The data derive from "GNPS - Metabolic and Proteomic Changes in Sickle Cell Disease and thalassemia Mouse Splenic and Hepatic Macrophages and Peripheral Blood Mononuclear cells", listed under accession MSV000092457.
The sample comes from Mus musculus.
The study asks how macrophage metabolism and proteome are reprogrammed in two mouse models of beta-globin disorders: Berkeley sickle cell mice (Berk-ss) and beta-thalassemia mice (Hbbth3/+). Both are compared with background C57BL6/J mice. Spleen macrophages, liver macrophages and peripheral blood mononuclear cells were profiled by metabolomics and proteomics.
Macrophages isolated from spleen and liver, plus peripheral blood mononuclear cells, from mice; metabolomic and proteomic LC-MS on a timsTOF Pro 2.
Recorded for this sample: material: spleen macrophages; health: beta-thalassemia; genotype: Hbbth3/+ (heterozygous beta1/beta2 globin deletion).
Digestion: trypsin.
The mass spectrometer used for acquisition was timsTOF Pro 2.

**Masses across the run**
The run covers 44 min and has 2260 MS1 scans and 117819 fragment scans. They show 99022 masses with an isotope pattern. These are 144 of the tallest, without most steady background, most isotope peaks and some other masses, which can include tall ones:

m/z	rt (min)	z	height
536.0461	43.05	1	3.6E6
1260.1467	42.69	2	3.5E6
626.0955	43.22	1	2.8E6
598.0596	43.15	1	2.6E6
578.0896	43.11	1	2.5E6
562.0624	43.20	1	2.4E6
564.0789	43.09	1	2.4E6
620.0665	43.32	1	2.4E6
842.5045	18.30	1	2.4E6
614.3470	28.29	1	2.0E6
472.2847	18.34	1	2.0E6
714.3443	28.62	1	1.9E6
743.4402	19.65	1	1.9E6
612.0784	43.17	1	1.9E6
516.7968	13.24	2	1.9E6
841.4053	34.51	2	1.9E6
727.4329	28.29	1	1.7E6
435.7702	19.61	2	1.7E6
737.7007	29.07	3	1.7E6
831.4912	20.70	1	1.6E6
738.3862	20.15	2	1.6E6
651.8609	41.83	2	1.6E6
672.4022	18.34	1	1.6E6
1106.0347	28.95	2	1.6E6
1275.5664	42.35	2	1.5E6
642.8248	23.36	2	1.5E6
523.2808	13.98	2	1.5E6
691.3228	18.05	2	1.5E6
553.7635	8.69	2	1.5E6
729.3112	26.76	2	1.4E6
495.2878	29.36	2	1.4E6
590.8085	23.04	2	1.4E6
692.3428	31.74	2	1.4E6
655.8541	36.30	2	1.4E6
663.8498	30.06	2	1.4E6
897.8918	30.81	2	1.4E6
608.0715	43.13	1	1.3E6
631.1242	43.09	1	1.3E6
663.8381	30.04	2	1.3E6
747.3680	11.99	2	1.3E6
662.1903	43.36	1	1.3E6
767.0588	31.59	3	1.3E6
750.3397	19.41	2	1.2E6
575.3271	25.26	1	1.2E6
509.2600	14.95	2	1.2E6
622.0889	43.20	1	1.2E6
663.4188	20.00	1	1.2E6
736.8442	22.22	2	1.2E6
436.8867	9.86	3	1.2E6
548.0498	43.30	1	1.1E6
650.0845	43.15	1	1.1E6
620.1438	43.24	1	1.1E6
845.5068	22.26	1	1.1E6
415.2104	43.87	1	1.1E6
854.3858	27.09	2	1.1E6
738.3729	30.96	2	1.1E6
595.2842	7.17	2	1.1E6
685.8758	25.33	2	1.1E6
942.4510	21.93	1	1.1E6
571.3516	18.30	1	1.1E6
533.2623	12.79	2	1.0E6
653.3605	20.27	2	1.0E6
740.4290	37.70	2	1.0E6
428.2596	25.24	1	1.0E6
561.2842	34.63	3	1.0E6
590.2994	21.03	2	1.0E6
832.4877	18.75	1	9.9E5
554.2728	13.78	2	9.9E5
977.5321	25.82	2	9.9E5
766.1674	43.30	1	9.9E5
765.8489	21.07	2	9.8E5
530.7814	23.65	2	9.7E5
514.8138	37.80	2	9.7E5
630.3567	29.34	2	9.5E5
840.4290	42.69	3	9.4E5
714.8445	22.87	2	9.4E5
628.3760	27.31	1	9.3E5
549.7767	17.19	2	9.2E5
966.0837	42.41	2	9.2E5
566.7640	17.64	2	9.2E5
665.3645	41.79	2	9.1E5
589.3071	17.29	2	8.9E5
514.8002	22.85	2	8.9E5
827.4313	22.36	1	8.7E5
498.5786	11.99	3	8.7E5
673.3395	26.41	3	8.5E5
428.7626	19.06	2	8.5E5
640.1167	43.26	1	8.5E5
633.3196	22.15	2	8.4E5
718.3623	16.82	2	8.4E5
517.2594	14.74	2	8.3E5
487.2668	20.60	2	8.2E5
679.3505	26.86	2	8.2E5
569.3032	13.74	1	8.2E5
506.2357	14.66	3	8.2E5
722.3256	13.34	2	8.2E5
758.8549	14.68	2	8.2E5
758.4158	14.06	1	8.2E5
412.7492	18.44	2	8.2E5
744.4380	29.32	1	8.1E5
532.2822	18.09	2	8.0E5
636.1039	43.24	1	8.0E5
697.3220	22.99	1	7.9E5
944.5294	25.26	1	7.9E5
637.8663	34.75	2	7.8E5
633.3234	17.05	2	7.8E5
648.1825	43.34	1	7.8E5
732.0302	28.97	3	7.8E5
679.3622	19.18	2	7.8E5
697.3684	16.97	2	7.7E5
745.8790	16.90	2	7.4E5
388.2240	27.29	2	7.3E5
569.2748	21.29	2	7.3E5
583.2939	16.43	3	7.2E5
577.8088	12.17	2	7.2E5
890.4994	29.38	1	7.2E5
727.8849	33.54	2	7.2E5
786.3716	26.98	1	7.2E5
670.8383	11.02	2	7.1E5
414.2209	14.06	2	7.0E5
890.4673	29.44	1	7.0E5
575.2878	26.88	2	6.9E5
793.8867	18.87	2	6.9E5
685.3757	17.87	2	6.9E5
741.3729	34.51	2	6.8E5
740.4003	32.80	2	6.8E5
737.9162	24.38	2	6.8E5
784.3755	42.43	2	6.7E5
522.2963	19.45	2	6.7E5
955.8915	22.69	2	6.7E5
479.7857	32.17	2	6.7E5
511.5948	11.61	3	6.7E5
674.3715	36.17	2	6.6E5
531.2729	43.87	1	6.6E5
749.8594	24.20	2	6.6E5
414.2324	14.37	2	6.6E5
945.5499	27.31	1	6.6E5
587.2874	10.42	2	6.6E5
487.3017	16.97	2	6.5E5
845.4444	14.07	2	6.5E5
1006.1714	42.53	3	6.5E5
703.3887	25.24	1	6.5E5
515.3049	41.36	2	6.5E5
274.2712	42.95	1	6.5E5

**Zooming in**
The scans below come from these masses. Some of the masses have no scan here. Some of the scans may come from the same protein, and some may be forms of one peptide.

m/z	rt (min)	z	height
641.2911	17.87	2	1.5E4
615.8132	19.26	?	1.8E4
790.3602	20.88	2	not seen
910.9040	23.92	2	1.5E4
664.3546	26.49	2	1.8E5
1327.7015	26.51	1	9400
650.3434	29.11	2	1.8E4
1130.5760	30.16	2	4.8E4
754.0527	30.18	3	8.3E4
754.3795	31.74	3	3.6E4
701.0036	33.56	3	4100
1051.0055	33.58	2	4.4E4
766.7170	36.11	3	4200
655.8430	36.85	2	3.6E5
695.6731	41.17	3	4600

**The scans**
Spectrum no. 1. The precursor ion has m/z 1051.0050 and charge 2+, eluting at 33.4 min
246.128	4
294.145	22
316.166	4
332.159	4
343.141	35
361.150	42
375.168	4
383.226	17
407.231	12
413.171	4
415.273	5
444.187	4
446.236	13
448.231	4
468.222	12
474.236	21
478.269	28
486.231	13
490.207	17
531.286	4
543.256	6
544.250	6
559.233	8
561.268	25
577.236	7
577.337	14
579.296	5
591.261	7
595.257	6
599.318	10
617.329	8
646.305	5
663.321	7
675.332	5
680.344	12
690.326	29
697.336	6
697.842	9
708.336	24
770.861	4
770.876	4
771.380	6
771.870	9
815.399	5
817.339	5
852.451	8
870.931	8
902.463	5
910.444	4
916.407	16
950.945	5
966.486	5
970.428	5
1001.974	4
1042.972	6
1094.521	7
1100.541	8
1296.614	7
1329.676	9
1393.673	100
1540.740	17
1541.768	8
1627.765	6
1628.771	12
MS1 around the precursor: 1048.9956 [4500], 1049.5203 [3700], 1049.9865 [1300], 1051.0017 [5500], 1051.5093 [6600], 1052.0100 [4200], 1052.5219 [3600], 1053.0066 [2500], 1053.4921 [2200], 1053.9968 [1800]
Peaks accounted for: 294.15 -> y2+, 407.23 -> y3+, 478.27 -> y4+, 577.34 -> y5+, 1094.52 -> y9+, 1296.61 -> y11+, 1393.67 -> y12+, 697.34 -> y12++, 1540.74 -> y13+, 770.88 -> y13++, 1627.77 -> y14+, 870.93 -> y15++, 950.95 -> y16++, 361.15 -> b3+, 474.24 -> b4+, 561.27 -> b5+, 708.34 -> b6+, 1329.68 -> y12-CH4SO+, 343.14 -> b3-H2O+, 543.26 -> b5-H2O+, 690.33 -> b6-H2O+, 680.34 -> a6+, 332.16 -> internal SFP, 375.17 -> internal TC[Carbamidomethyl]I, 697.84 -> y12++ 13C, 771.38 -> y13++ 13C, 1628.77 -> y14+ 13C
Top candidate: VTC[Carbamidomethyl]ISFPTTEDC[Carbamidomethyl]IVAIM[Oxidation]K (near certain)
Source protein: Lactotransferrin (Ltf, P08071)

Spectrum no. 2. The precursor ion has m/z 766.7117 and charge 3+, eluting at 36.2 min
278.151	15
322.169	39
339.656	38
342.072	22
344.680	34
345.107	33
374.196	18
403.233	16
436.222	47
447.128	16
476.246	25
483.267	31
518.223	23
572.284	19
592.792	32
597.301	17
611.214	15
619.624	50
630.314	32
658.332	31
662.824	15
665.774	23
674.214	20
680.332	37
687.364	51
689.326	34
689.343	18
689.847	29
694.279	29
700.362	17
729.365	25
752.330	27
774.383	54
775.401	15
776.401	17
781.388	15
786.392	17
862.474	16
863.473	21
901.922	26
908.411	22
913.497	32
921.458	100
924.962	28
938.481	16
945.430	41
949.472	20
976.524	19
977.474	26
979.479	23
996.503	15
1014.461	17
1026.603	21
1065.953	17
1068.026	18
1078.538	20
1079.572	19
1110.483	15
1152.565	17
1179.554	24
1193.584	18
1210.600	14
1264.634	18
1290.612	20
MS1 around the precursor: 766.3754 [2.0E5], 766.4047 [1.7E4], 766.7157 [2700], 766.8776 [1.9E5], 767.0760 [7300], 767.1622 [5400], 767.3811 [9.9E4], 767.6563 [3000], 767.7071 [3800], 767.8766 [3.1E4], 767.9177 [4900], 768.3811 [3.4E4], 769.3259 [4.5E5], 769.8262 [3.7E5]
Peaks accounted for: 278.15 -> y2+, 949.47 -> y8+, 1078.54 -> y9+, 1179.55 -> y10+, 689.34 -> y12++, 687.36 -> b6+, 774.38 -> b7+, 921.46 -> b8+, 680.33 -> y12-H2O++, 945.43 -> b17-H2O++, 689.85 -> y12++ 13C
Top candidate: GRVTC[Carbamidomethyl]ISFPTTEDC[Carbamidomethyl]IVAIMK (very likely)
Source protein: Lactotransferrin (Ltf, P08071)

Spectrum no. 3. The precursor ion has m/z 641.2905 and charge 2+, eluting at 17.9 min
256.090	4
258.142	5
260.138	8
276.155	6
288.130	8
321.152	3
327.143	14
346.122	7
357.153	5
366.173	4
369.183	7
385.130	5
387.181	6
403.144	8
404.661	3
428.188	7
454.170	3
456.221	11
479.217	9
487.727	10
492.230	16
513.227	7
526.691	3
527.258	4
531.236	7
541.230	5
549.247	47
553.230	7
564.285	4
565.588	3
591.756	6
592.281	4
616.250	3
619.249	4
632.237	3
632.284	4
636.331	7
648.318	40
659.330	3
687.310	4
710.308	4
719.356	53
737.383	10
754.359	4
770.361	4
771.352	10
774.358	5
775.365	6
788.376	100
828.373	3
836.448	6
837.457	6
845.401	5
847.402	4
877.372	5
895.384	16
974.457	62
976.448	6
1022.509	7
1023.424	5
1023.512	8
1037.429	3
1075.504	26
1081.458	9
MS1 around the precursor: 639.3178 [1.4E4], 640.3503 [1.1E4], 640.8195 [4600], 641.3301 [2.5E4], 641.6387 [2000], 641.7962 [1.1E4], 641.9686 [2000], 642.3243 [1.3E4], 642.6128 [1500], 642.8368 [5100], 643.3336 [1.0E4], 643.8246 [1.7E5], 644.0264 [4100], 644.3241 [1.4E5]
Peaks accounted for: 276.16 -> y2+, 492.23 -> y4+, 549.25 -> y5+, 648.32 -> y6+, 719.36 -> y7+, 1081.46 -> y9+, 541.23 -> y9++, 591.76 -> y10++, 877.37 -> b8+, 258.14 -> y2-H2O+, 387.18 -> y3-H2O+, 531.24 -> y5-H2O+, 616.25 -> b5-H2O+, 632.28 -> precursor-H2O++, 346.12 -> internal SEE, 403.14 -> internal GSEE
Top candidate: VTW[Oxidation]C[Carbamidomethyl]AVGSEEK (likely)
Source protein: Lactotransferrin (Ltf, P08071), if the peptide is right

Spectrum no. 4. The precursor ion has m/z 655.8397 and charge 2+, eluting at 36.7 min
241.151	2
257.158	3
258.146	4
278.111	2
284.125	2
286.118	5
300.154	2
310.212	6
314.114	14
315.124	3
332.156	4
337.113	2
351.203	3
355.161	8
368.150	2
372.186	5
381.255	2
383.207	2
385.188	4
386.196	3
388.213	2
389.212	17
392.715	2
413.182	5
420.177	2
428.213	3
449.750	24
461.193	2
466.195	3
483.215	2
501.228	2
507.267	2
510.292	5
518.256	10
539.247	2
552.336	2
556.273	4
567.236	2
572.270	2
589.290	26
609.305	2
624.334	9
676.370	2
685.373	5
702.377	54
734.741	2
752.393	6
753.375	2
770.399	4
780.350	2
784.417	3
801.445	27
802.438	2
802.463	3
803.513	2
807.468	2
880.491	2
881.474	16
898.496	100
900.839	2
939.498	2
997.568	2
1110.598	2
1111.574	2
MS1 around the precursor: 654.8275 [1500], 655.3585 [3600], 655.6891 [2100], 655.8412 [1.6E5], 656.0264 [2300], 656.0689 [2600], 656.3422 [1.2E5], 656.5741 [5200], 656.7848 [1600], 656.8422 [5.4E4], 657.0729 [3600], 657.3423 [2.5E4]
Peaks accounted for: 389.21 -> y3+, 518.26 -> y4+, 589.29 -> y5+, 702.38 -> y6+, 801.45 -> y7+, 898.50 -> y8+, 449.75 -> y8++, 997.57 -> y9+, 314.11 -> b3+, 413.18 -> b4+, 609.31 -> b6+, 257.16 -> y2-H2O+, 258.15 -> y2-NH3+, 372.19 -> y3-NH3+, 501.23 -> y4-NH3+, 572.27 -> y5-NH3+, 784.42 -> y7-NH3+, 392.72 -> y7-NH3++, 880.49 -> y8-H2O+, 881.47 -> y8-NH3+, 286.12 -> a3+, 385.19 -> a4+, 310.21 -> internal LVP, 428.21 -> internal LAEN, 510.29 -> internal PVLAE, 624.33 -> internal PVLAEN
Top candidate: C[Pyro-carbamidomethyl]GLVPVLAENQK (likely)
Source protein: Lactotransferrin (Ltf, P08071), if the peptide is right

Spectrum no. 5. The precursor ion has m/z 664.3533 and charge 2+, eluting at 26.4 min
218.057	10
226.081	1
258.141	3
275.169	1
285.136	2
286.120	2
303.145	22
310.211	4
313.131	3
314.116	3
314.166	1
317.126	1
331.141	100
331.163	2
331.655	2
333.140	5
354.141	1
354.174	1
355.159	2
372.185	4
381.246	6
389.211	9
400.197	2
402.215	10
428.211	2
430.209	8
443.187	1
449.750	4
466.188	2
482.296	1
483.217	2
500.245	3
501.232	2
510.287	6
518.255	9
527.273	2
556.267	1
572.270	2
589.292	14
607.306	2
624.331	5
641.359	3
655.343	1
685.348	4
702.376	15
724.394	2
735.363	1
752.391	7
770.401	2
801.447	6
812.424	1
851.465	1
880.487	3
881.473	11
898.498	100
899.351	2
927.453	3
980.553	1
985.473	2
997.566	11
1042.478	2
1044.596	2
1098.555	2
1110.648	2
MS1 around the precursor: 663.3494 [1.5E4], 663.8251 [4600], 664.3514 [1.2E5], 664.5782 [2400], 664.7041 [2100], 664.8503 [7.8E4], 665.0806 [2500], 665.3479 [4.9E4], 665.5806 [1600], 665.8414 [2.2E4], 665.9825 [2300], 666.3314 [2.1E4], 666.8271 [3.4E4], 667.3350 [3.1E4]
Peaks accounted for: 275.17 -> y2+, 389.21 -> y3+, 518.26 -> y4+, 589.29 -> y5+, 702.38 -> y6+, 801.45 -> y7+, 898.50 -> y8+, 449.75 -> y8++, 997.57 -> y9+, 1110.65 -> y10+, 218.06 -> b2+, 331.14 -> b3+, 430.21 -> b4+, 527.27 -> b5+, 258.14 -> y2-NH3+, 372.19 -> y3-NH3+, 500.25 -> y4-H2O+, 501.23 -> y4-NH3+, 572.27 -> y5-NH3+, 685.35 -> y6-NH3+, 880.49 -> y8-H2O+, 881.47 -> y8-NH3+, 980.55 -> y9-NH3+, 313.13 -> b3-H2O+, 303.15 -> a3+, 402.22 -> a4+, 655.34 -> precursor-H2O++, 310.21 -> internal LVP, 381.25 -> internal PVLA, 428.21 -> internal LAEN, 443.19 -> internal AENQ, 510.29 -> internal PVLAE, 624.33 -> internal PVLAEN
Top candidate: C[Carbamidomethyl]GLVPVLAENQK (near certain)
Source protein: Lactotransferrin (Ltf, P08071)

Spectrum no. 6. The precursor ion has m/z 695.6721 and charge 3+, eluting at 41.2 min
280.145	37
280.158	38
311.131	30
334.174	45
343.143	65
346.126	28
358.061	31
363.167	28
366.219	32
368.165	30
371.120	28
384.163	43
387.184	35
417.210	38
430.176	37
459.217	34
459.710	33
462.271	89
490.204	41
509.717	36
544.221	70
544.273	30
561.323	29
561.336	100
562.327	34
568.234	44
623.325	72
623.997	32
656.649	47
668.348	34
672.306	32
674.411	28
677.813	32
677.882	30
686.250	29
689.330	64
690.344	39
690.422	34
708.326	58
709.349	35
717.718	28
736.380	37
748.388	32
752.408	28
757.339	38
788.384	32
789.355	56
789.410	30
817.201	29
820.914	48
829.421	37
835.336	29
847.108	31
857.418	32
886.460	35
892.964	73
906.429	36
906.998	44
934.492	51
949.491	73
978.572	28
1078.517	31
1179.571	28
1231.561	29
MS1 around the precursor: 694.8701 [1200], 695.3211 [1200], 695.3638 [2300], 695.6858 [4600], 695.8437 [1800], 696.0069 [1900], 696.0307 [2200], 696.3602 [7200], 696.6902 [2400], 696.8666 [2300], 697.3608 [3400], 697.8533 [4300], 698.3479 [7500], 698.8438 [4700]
Compared with scan 1, this peptide measures about 16.00 Da lighter. The peaks in common include scan 1's b6+. Shifted by that mass, divided by the ion's charge: scan 1's y4+ to 462.27, y5+ to 561.34, y9+ to 1078.52, y12++ to 689.33.
Peaks accounted for: 462.27 -> y4+, 561.34 -> y5+, 674.41 -> y6+, 949.49 -> y8+, 1078.52 -> y9+, 1179.57 -> y10+, 689.33 -> y12++, 708.33 -> b6+, 906.43 -> b8+, 343.14 -> b3-H2O+, 544.22 -> internal PTTED
Top candidate: VTC[Carbamidomethyl]ISFPTTEDC[Carbamidomethyl]IVAIMK (very likely)
Source protein: Lactotransferrin (Ltf, P08071)

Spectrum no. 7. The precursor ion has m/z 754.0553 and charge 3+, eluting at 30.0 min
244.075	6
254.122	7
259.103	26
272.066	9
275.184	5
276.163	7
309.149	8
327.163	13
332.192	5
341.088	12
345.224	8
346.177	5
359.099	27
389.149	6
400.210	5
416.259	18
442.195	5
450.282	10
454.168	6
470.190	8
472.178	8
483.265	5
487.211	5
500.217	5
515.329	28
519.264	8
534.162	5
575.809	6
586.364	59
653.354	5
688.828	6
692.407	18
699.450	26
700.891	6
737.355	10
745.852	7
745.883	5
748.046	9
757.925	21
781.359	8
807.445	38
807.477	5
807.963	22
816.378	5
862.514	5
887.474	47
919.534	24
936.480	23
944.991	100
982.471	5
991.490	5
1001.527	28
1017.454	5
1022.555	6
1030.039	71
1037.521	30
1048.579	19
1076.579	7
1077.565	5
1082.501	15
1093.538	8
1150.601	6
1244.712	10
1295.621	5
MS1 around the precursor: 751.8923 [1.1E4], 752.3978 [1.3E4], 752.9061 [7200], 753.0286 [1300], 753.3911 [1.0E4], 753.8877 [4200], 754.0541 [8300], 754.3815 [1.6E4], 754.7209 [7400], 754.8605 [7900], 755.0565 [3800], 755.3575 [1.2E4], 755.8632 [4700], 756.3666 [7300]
Peaks accounted for: 345.22 -> y3+, 416.26 -> y4+, 515.33 -> y5+, 586.36 -> y6+, 699.45 -> y7+, 862.51 -> y8+, 919.53 -> y9+, 1048.58 -> y10+, 1244.71 -> y12+, 757.93 -> y14++, 887.47 -> y16++, 944.99 -> y17++, 1001.53 -> y18++, 1030.04 -> y19++, 259.10 -> b3+, 487.21 -> b5+, 781.36 -> b14++, 936.48 -> y17-NH3++, 470.19 -> b5-NH3+, 500.22 -> b9-NH3++, 748.05 -> precursor-H2O+++, 389.15 -> internal LDC[Carbamidomethyl]
Top candidate: SNGLDC[Carbamidomethyl]VNRPVEGYLAVAAVR (near certain)
Source protein: Lactotransferrin (Ltf, P08071)

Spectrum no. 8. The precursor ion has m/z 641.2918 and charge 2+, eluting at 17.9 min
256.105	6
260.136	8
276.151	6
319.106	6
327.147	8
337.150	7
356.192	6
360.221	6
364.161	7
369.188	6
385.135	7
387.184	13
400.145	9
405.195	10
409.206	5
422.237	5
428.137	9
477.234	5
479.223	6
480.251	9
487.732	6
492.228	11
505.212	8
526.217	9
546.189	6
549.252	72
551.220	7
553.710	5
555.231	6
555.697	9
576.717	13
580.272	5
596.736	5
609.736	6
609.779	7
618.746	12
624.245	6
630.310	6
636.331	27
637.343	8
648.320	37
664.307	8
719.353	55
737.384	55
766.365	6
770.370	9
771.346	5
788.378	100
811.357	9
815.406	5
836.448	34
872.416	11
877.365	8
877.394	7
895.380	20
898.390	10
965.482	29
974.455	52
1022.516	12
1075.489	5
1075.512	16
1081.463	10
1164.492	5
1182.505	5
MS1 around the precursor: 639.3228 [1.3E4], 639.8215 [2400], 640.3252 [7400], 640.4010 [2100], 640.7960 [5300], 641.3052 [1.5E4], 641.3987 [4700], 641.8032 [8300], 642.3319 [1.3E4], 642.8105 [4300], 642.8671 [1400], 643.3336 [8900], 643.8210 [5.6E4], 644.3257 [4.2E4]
Peaks accounted for: 276.15 -> y2+, 405.20 -> y3+, 492.23 -> y4+, 549.25 -> y5+, 648.32 -> y6+, 719.35 -> y7+, 1081.46 -> y9+, 1182.51 -> y10+, 877.39 -> b8+, 387.18 -> y3-H2O+, 630.31 -> y6-H2O+, 1164.49 -> y10-H2O+
Top candidate: VTW[Oxidation]C[Carbamidomethyl]AVGSEEK (toss-up)
Source protein: Lactotransferrin (Ltf, P08071), if the peptide is right

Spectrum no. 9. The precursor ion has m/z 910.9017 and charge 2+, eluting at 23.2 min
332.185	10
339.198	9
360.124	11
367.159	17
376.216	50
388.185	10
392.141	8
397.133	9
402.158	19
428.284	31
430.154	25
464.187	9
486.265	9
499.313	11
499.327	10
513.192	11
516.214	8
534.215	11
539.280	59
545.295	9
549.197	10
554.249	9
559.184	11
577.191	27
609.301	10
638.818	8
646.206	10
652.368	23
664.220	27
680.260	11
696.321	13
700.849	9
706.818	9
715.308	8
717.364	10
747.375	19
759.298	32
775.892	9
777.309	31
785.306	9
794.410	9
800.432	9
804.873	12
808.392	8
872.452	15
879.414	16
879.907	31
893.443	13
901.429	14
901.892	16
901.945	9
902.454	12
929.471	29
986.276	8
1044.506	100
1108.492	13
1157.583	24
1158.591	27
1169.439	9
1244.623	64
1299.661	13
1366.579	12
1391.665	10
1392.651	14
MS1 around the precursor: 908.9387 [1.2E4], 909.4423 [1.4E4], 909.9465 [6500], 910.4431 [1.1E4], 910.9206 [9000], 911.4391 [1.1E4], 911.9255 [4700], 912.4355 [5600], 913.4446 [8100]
Peaks accounted for: 376.22 -> y4+, 539.28 -> y5+, 652.37 -> y6+, 872.45 -> y8+, 929.47 -> y9+, 1044.51 -> y10+, 1157.58 -> y11+, 1244.62 -> y12+, 1391.67 -> y13+, 696.32 -> y13++, 430.15 -> b5+, 577.19 -> b6+, 664.22 -> b7+, 777.31 -> b8+, 1169.44 -> b12+, 513.19 -> b6-CH4SO+, 559.18 -> b6-H2O+, 646.21 -> b7-H2O+, 759.30 -> b8-H2O+, 549.20 -> a6+, 901.89 -> precursor-H2O++, 1158.59 -> y11+ 13C
Top candidate: GDADAM[Oxidation]SLDGGYIYTAGK (near certain)
Source protein: Lactotransferrin (Ltf, P08071)

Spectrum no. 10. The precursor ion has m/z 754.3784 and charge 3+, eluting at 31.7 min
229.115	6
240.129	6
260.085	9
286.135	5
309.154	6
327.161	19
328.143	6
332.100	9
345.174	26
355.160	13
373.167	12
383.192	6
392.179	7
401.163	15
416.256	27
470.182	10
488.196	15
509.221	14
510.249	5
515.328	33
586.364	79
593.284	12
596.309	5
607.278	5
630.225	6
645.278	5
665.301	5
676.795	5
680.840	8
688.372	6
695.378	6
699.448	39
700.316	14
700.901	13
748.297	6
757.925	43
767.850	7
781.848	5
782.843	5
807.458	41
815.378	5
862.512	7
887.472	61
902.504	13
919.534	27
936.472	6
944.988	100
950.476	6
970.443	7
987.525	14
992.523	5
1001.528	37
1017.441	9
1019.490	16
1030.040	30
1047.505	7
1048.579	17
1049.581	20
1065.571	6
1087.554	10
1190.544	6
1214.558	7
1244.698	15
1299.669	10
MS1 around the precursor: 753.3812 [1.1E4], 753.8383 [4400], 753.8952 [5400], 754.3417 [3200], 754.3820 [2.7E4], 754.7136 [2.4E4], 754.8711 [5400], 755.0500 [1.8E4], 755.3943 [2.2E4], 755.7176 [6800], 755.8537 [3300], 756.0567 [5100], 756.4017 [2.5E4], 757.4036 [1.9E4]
Against scan 7, the neutral mass is about 0.97 Da heavier. Shared peaks include scan 7's y9+, y10+, y12+, y14++, y16++, y17++, y18++ and y19++. Moved by the same mass, divided by the ion's charge: scan 7's b14++ to 781.85.
Peaks accounted for: 416.26 -> y4+, 515.33 -> y5+, 586.36 -> y6+, 699.45 -> y7+, 862.51 -> y8+, 919.53 -> y9+, 1048.58 -> y10+, 1244.70 -> y12+, 700.90 -> y13++, 757.93 -> y14++, 807.46 -> y15++, 887.47 -> y16++, 944.99 -> y17++, 1001.53 -> y18++, 1030.04 -> y19++, 1087.55 -> y20++, 260.09 -> b3+, 373.17 -> b4+, 488.20 -> b5+, 1017.44 -> b9+, 509.22 -> b9++, 607.28 -> b11++, 700.32 -> b13++, 781.85 -> b14++, 902.50 -> y9-NH3+, 936.47 -> y17-NH3++, 992.52 -> y18-H2O++, 355.16 -> b4-H2O+, 470.18 -> b5-H2O+, 630.23 -> b6-H2O+, 345.17 -> a4+, 229.12 -> internal LD, 383.19 -> internal PVEG, 401.16 -> internal N[Deamidated]GLD, 1049.58 -> y10+ 13C
Top candidate: SN[Deamidated]GLDC[Carbamidomethyl]VNRPVEGYLAVAAVR (near certain)
Source protein: Lactotransferrin (Ltf, P08071)

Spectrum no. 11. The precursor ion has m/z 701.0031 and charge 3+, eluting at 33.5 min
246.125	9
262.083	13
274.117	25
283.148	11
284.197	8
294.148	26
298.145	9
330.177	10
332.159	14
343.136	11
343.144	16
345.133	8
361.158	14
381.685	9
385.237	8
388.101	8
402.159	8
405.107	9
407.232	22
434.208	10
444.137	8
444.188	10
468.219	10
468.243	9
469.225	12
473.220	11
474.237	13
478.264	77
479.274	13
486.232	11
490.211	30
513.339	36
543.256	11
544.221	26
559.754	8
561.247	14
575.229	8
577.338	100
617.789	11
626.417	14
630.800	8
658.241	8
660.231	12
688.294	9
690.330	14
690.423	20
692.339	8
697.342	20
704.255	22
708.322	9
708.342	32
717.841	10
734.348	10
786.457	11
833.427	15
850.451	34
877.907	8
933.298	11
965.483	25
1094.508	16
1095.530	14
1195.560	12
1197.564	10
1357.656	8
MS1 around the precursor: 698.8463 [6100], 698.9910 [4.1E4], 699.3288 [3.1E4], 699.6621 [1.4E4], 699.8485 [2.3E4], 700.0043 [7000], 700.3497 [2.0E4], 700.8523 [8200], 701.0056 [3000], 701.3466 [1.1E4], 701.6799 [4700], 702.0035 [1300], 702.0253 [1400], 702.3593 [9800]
The same neutral mass as scan 1, at another charge and at about the same time. Recurring here: that scan's b4+, b6+, y2+, y3+, y4+, y5+, y9+ and y12++.
Peaks accounted for: 294.15 -> y2+, 407.23 -> y3+, 478.26 -> y4+, 577.34 -> y5+, 690.42 -> y6+, 850.45 -> y7+, 965.48 -> y8+, 1094.51 -> y9+, 1195.56 -> y10+, 697.34 -> y12++, 361.16 -> b3+, 474.24 -> b4+, 708.34 -> b6+, 513.34 -> y5-CH4SO+, 786.46 -> y7-CH4SO+, 833.43 -> y7-NH3+, 343.14 -> b3-H2O+, 543.26 -> b5-H2O+, 690.33 -> b6-H2O+, 284.20 -> internal IVA, 332.16 -> internal SFP, 405.11 -> internal EDC[Carbamidomethyl], 544.22 -> internal PTTED, 704.26 -> internal PTTEDC[Carbamidomethyl]
Top candidate: VTC[Carbamidomethyl]ISFPTTEDC[Carbamidomethyl]IVAIM[Oxidation]K (near certain)
Source protein: Lactotransferrin (Ltf, P08071)

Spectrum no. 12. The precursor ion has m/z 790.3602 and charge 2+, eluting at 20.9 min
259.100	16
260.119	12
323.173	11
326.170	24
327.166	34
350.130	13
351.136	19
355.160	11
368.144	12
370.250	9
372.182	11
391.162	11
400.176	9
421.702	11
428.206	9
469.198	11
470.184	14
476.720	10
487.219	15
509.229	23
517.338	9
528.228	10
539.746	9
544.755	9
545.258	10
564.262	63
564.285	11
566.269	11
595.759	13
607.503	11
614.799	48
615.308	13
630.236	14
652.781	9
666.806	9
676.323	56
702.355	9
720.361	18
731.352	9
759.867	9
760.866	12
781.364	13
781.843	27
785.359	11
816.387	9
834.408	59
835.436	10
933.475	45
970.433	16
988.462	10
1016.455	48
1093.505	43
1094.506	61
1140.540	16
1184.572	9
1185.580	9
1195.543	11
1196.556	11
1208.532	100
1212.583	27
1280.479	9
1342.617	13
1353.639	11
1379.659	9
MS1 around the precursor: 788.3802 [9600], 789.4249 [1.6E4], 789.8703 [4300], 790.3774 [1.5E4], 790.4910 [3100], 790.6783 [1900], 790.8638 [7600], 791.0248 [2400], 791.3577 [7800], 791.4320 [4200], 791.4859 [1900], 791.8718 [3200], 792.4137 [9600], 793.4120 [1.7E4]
Against scan 7, this peptide measures about 680.44 Da lighter. The peaks in common include scan 7's b3+ and b5+. Shifted by that mass: that scan's y10+ to 368.14 (y3+ here), y12+ to 564.26 (y5+ here).
Peaks accounted for: 368.14 -> y3+, 564.26 -> y5+, 720.36 -> y6+, 834.41 -> y7+, 933.48 -> y8+, 1093.51 -> y9+, 1208.53 -> y10+, 259.10 -> b3+, 372.18 -> b4+, 487.22 -> b5+, 1016.46 -> b9+, 1212.58 -> b11+, 350.13 -> y3-H2O+, 702.36 -> y6-H2O+, 816.39 -> y7-H2O+, 595.76 -> y10-H2O++, 355.16 -> b4-NH3+, 469.20 -> b5-H2O+, 470.18 -> b5-NH3+, 1195.54 -> b11-NH3+, 988.46 -> a9+, 1184.57 -> a11+, 781.36 -> precursor-H2O++, 781.84 -> precursor-NH3++, 326.17 -> internal PVE, 1185.58 -> a11+ 13C, 1196.56 -> b11-NH3+ 13C
Top candidate: SNGLDC[Carbamidomethyl]VNRPVEGY (near certain)
Source protein: Lactotransferrin (Ltf, P08071)

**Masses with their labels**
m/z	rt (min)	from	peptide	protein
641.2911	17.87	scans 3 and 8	VTW[Oxidation]C[Carbamidomethyl]AVGSEEK (uncertain)	Ltf, if the peptide is right
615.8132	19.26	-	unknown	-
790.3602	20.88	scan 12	SNGLDC[Carbamidomethyl]VNRPVEGY	Ltf
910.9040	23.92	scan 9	GDADAM[Oxidation]SLDGGYIYTAGK	Ltf
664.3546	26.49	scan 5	C[Carbamidomethyl]GLVPVLAENQK	Ltf
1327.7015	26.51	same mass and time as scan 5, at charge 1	C[Carbamidomethyl]GLVPVLAENQK	Ltf
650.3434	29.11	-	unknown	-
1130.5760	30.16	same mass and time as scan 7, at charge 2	SNGLDC[Carbamidomethyl]VNRPVEGYLAVAAVR	Ltf
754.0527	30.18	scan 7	SNGLDC[Carbamidomethyl]VNRPVEGYLAVAAVR	Ltf
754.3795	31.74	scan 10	SN[Deamidated]GLDC[Carbamidomethyl]VNRPVEGYLAVAAVR	Ltf
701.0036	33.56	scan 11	VTC[Carbamidomethyl]ISFPTTEDC[Carbamidomethyl]IVAIM[Oxidation]K	Ltf
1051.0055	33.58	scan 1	VTC[Carbamidomethyl]ISFPTTEDC[Carbamidomethyl]IVAIM[Oxidation]K	Ltf
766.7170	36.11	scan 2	GRVTC[Carbamidomethyl]ISFPTTEDC[Carbamidomethyl]IVAIMK	Ltf
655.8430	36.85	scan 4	C[Pyro-carbamidomethyl]GLVPVLAENQK (uncertain)	Ltf, if the peptide is right
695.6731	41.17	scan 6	VTC[Carbamidomethyl]ISFPTTEDC[Carbamidomethyl]IVAIMK	Ltf

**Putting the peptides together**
- Scans 1, 2, 5, 6, 7, 9, 10, 11 and 12: 6 peptides of Lactotransferrin (Ltf, P08071). These scans cover residues 385-434 and 438-458 of its 707 residues. Scans 3, 4 and 8 may belong here too.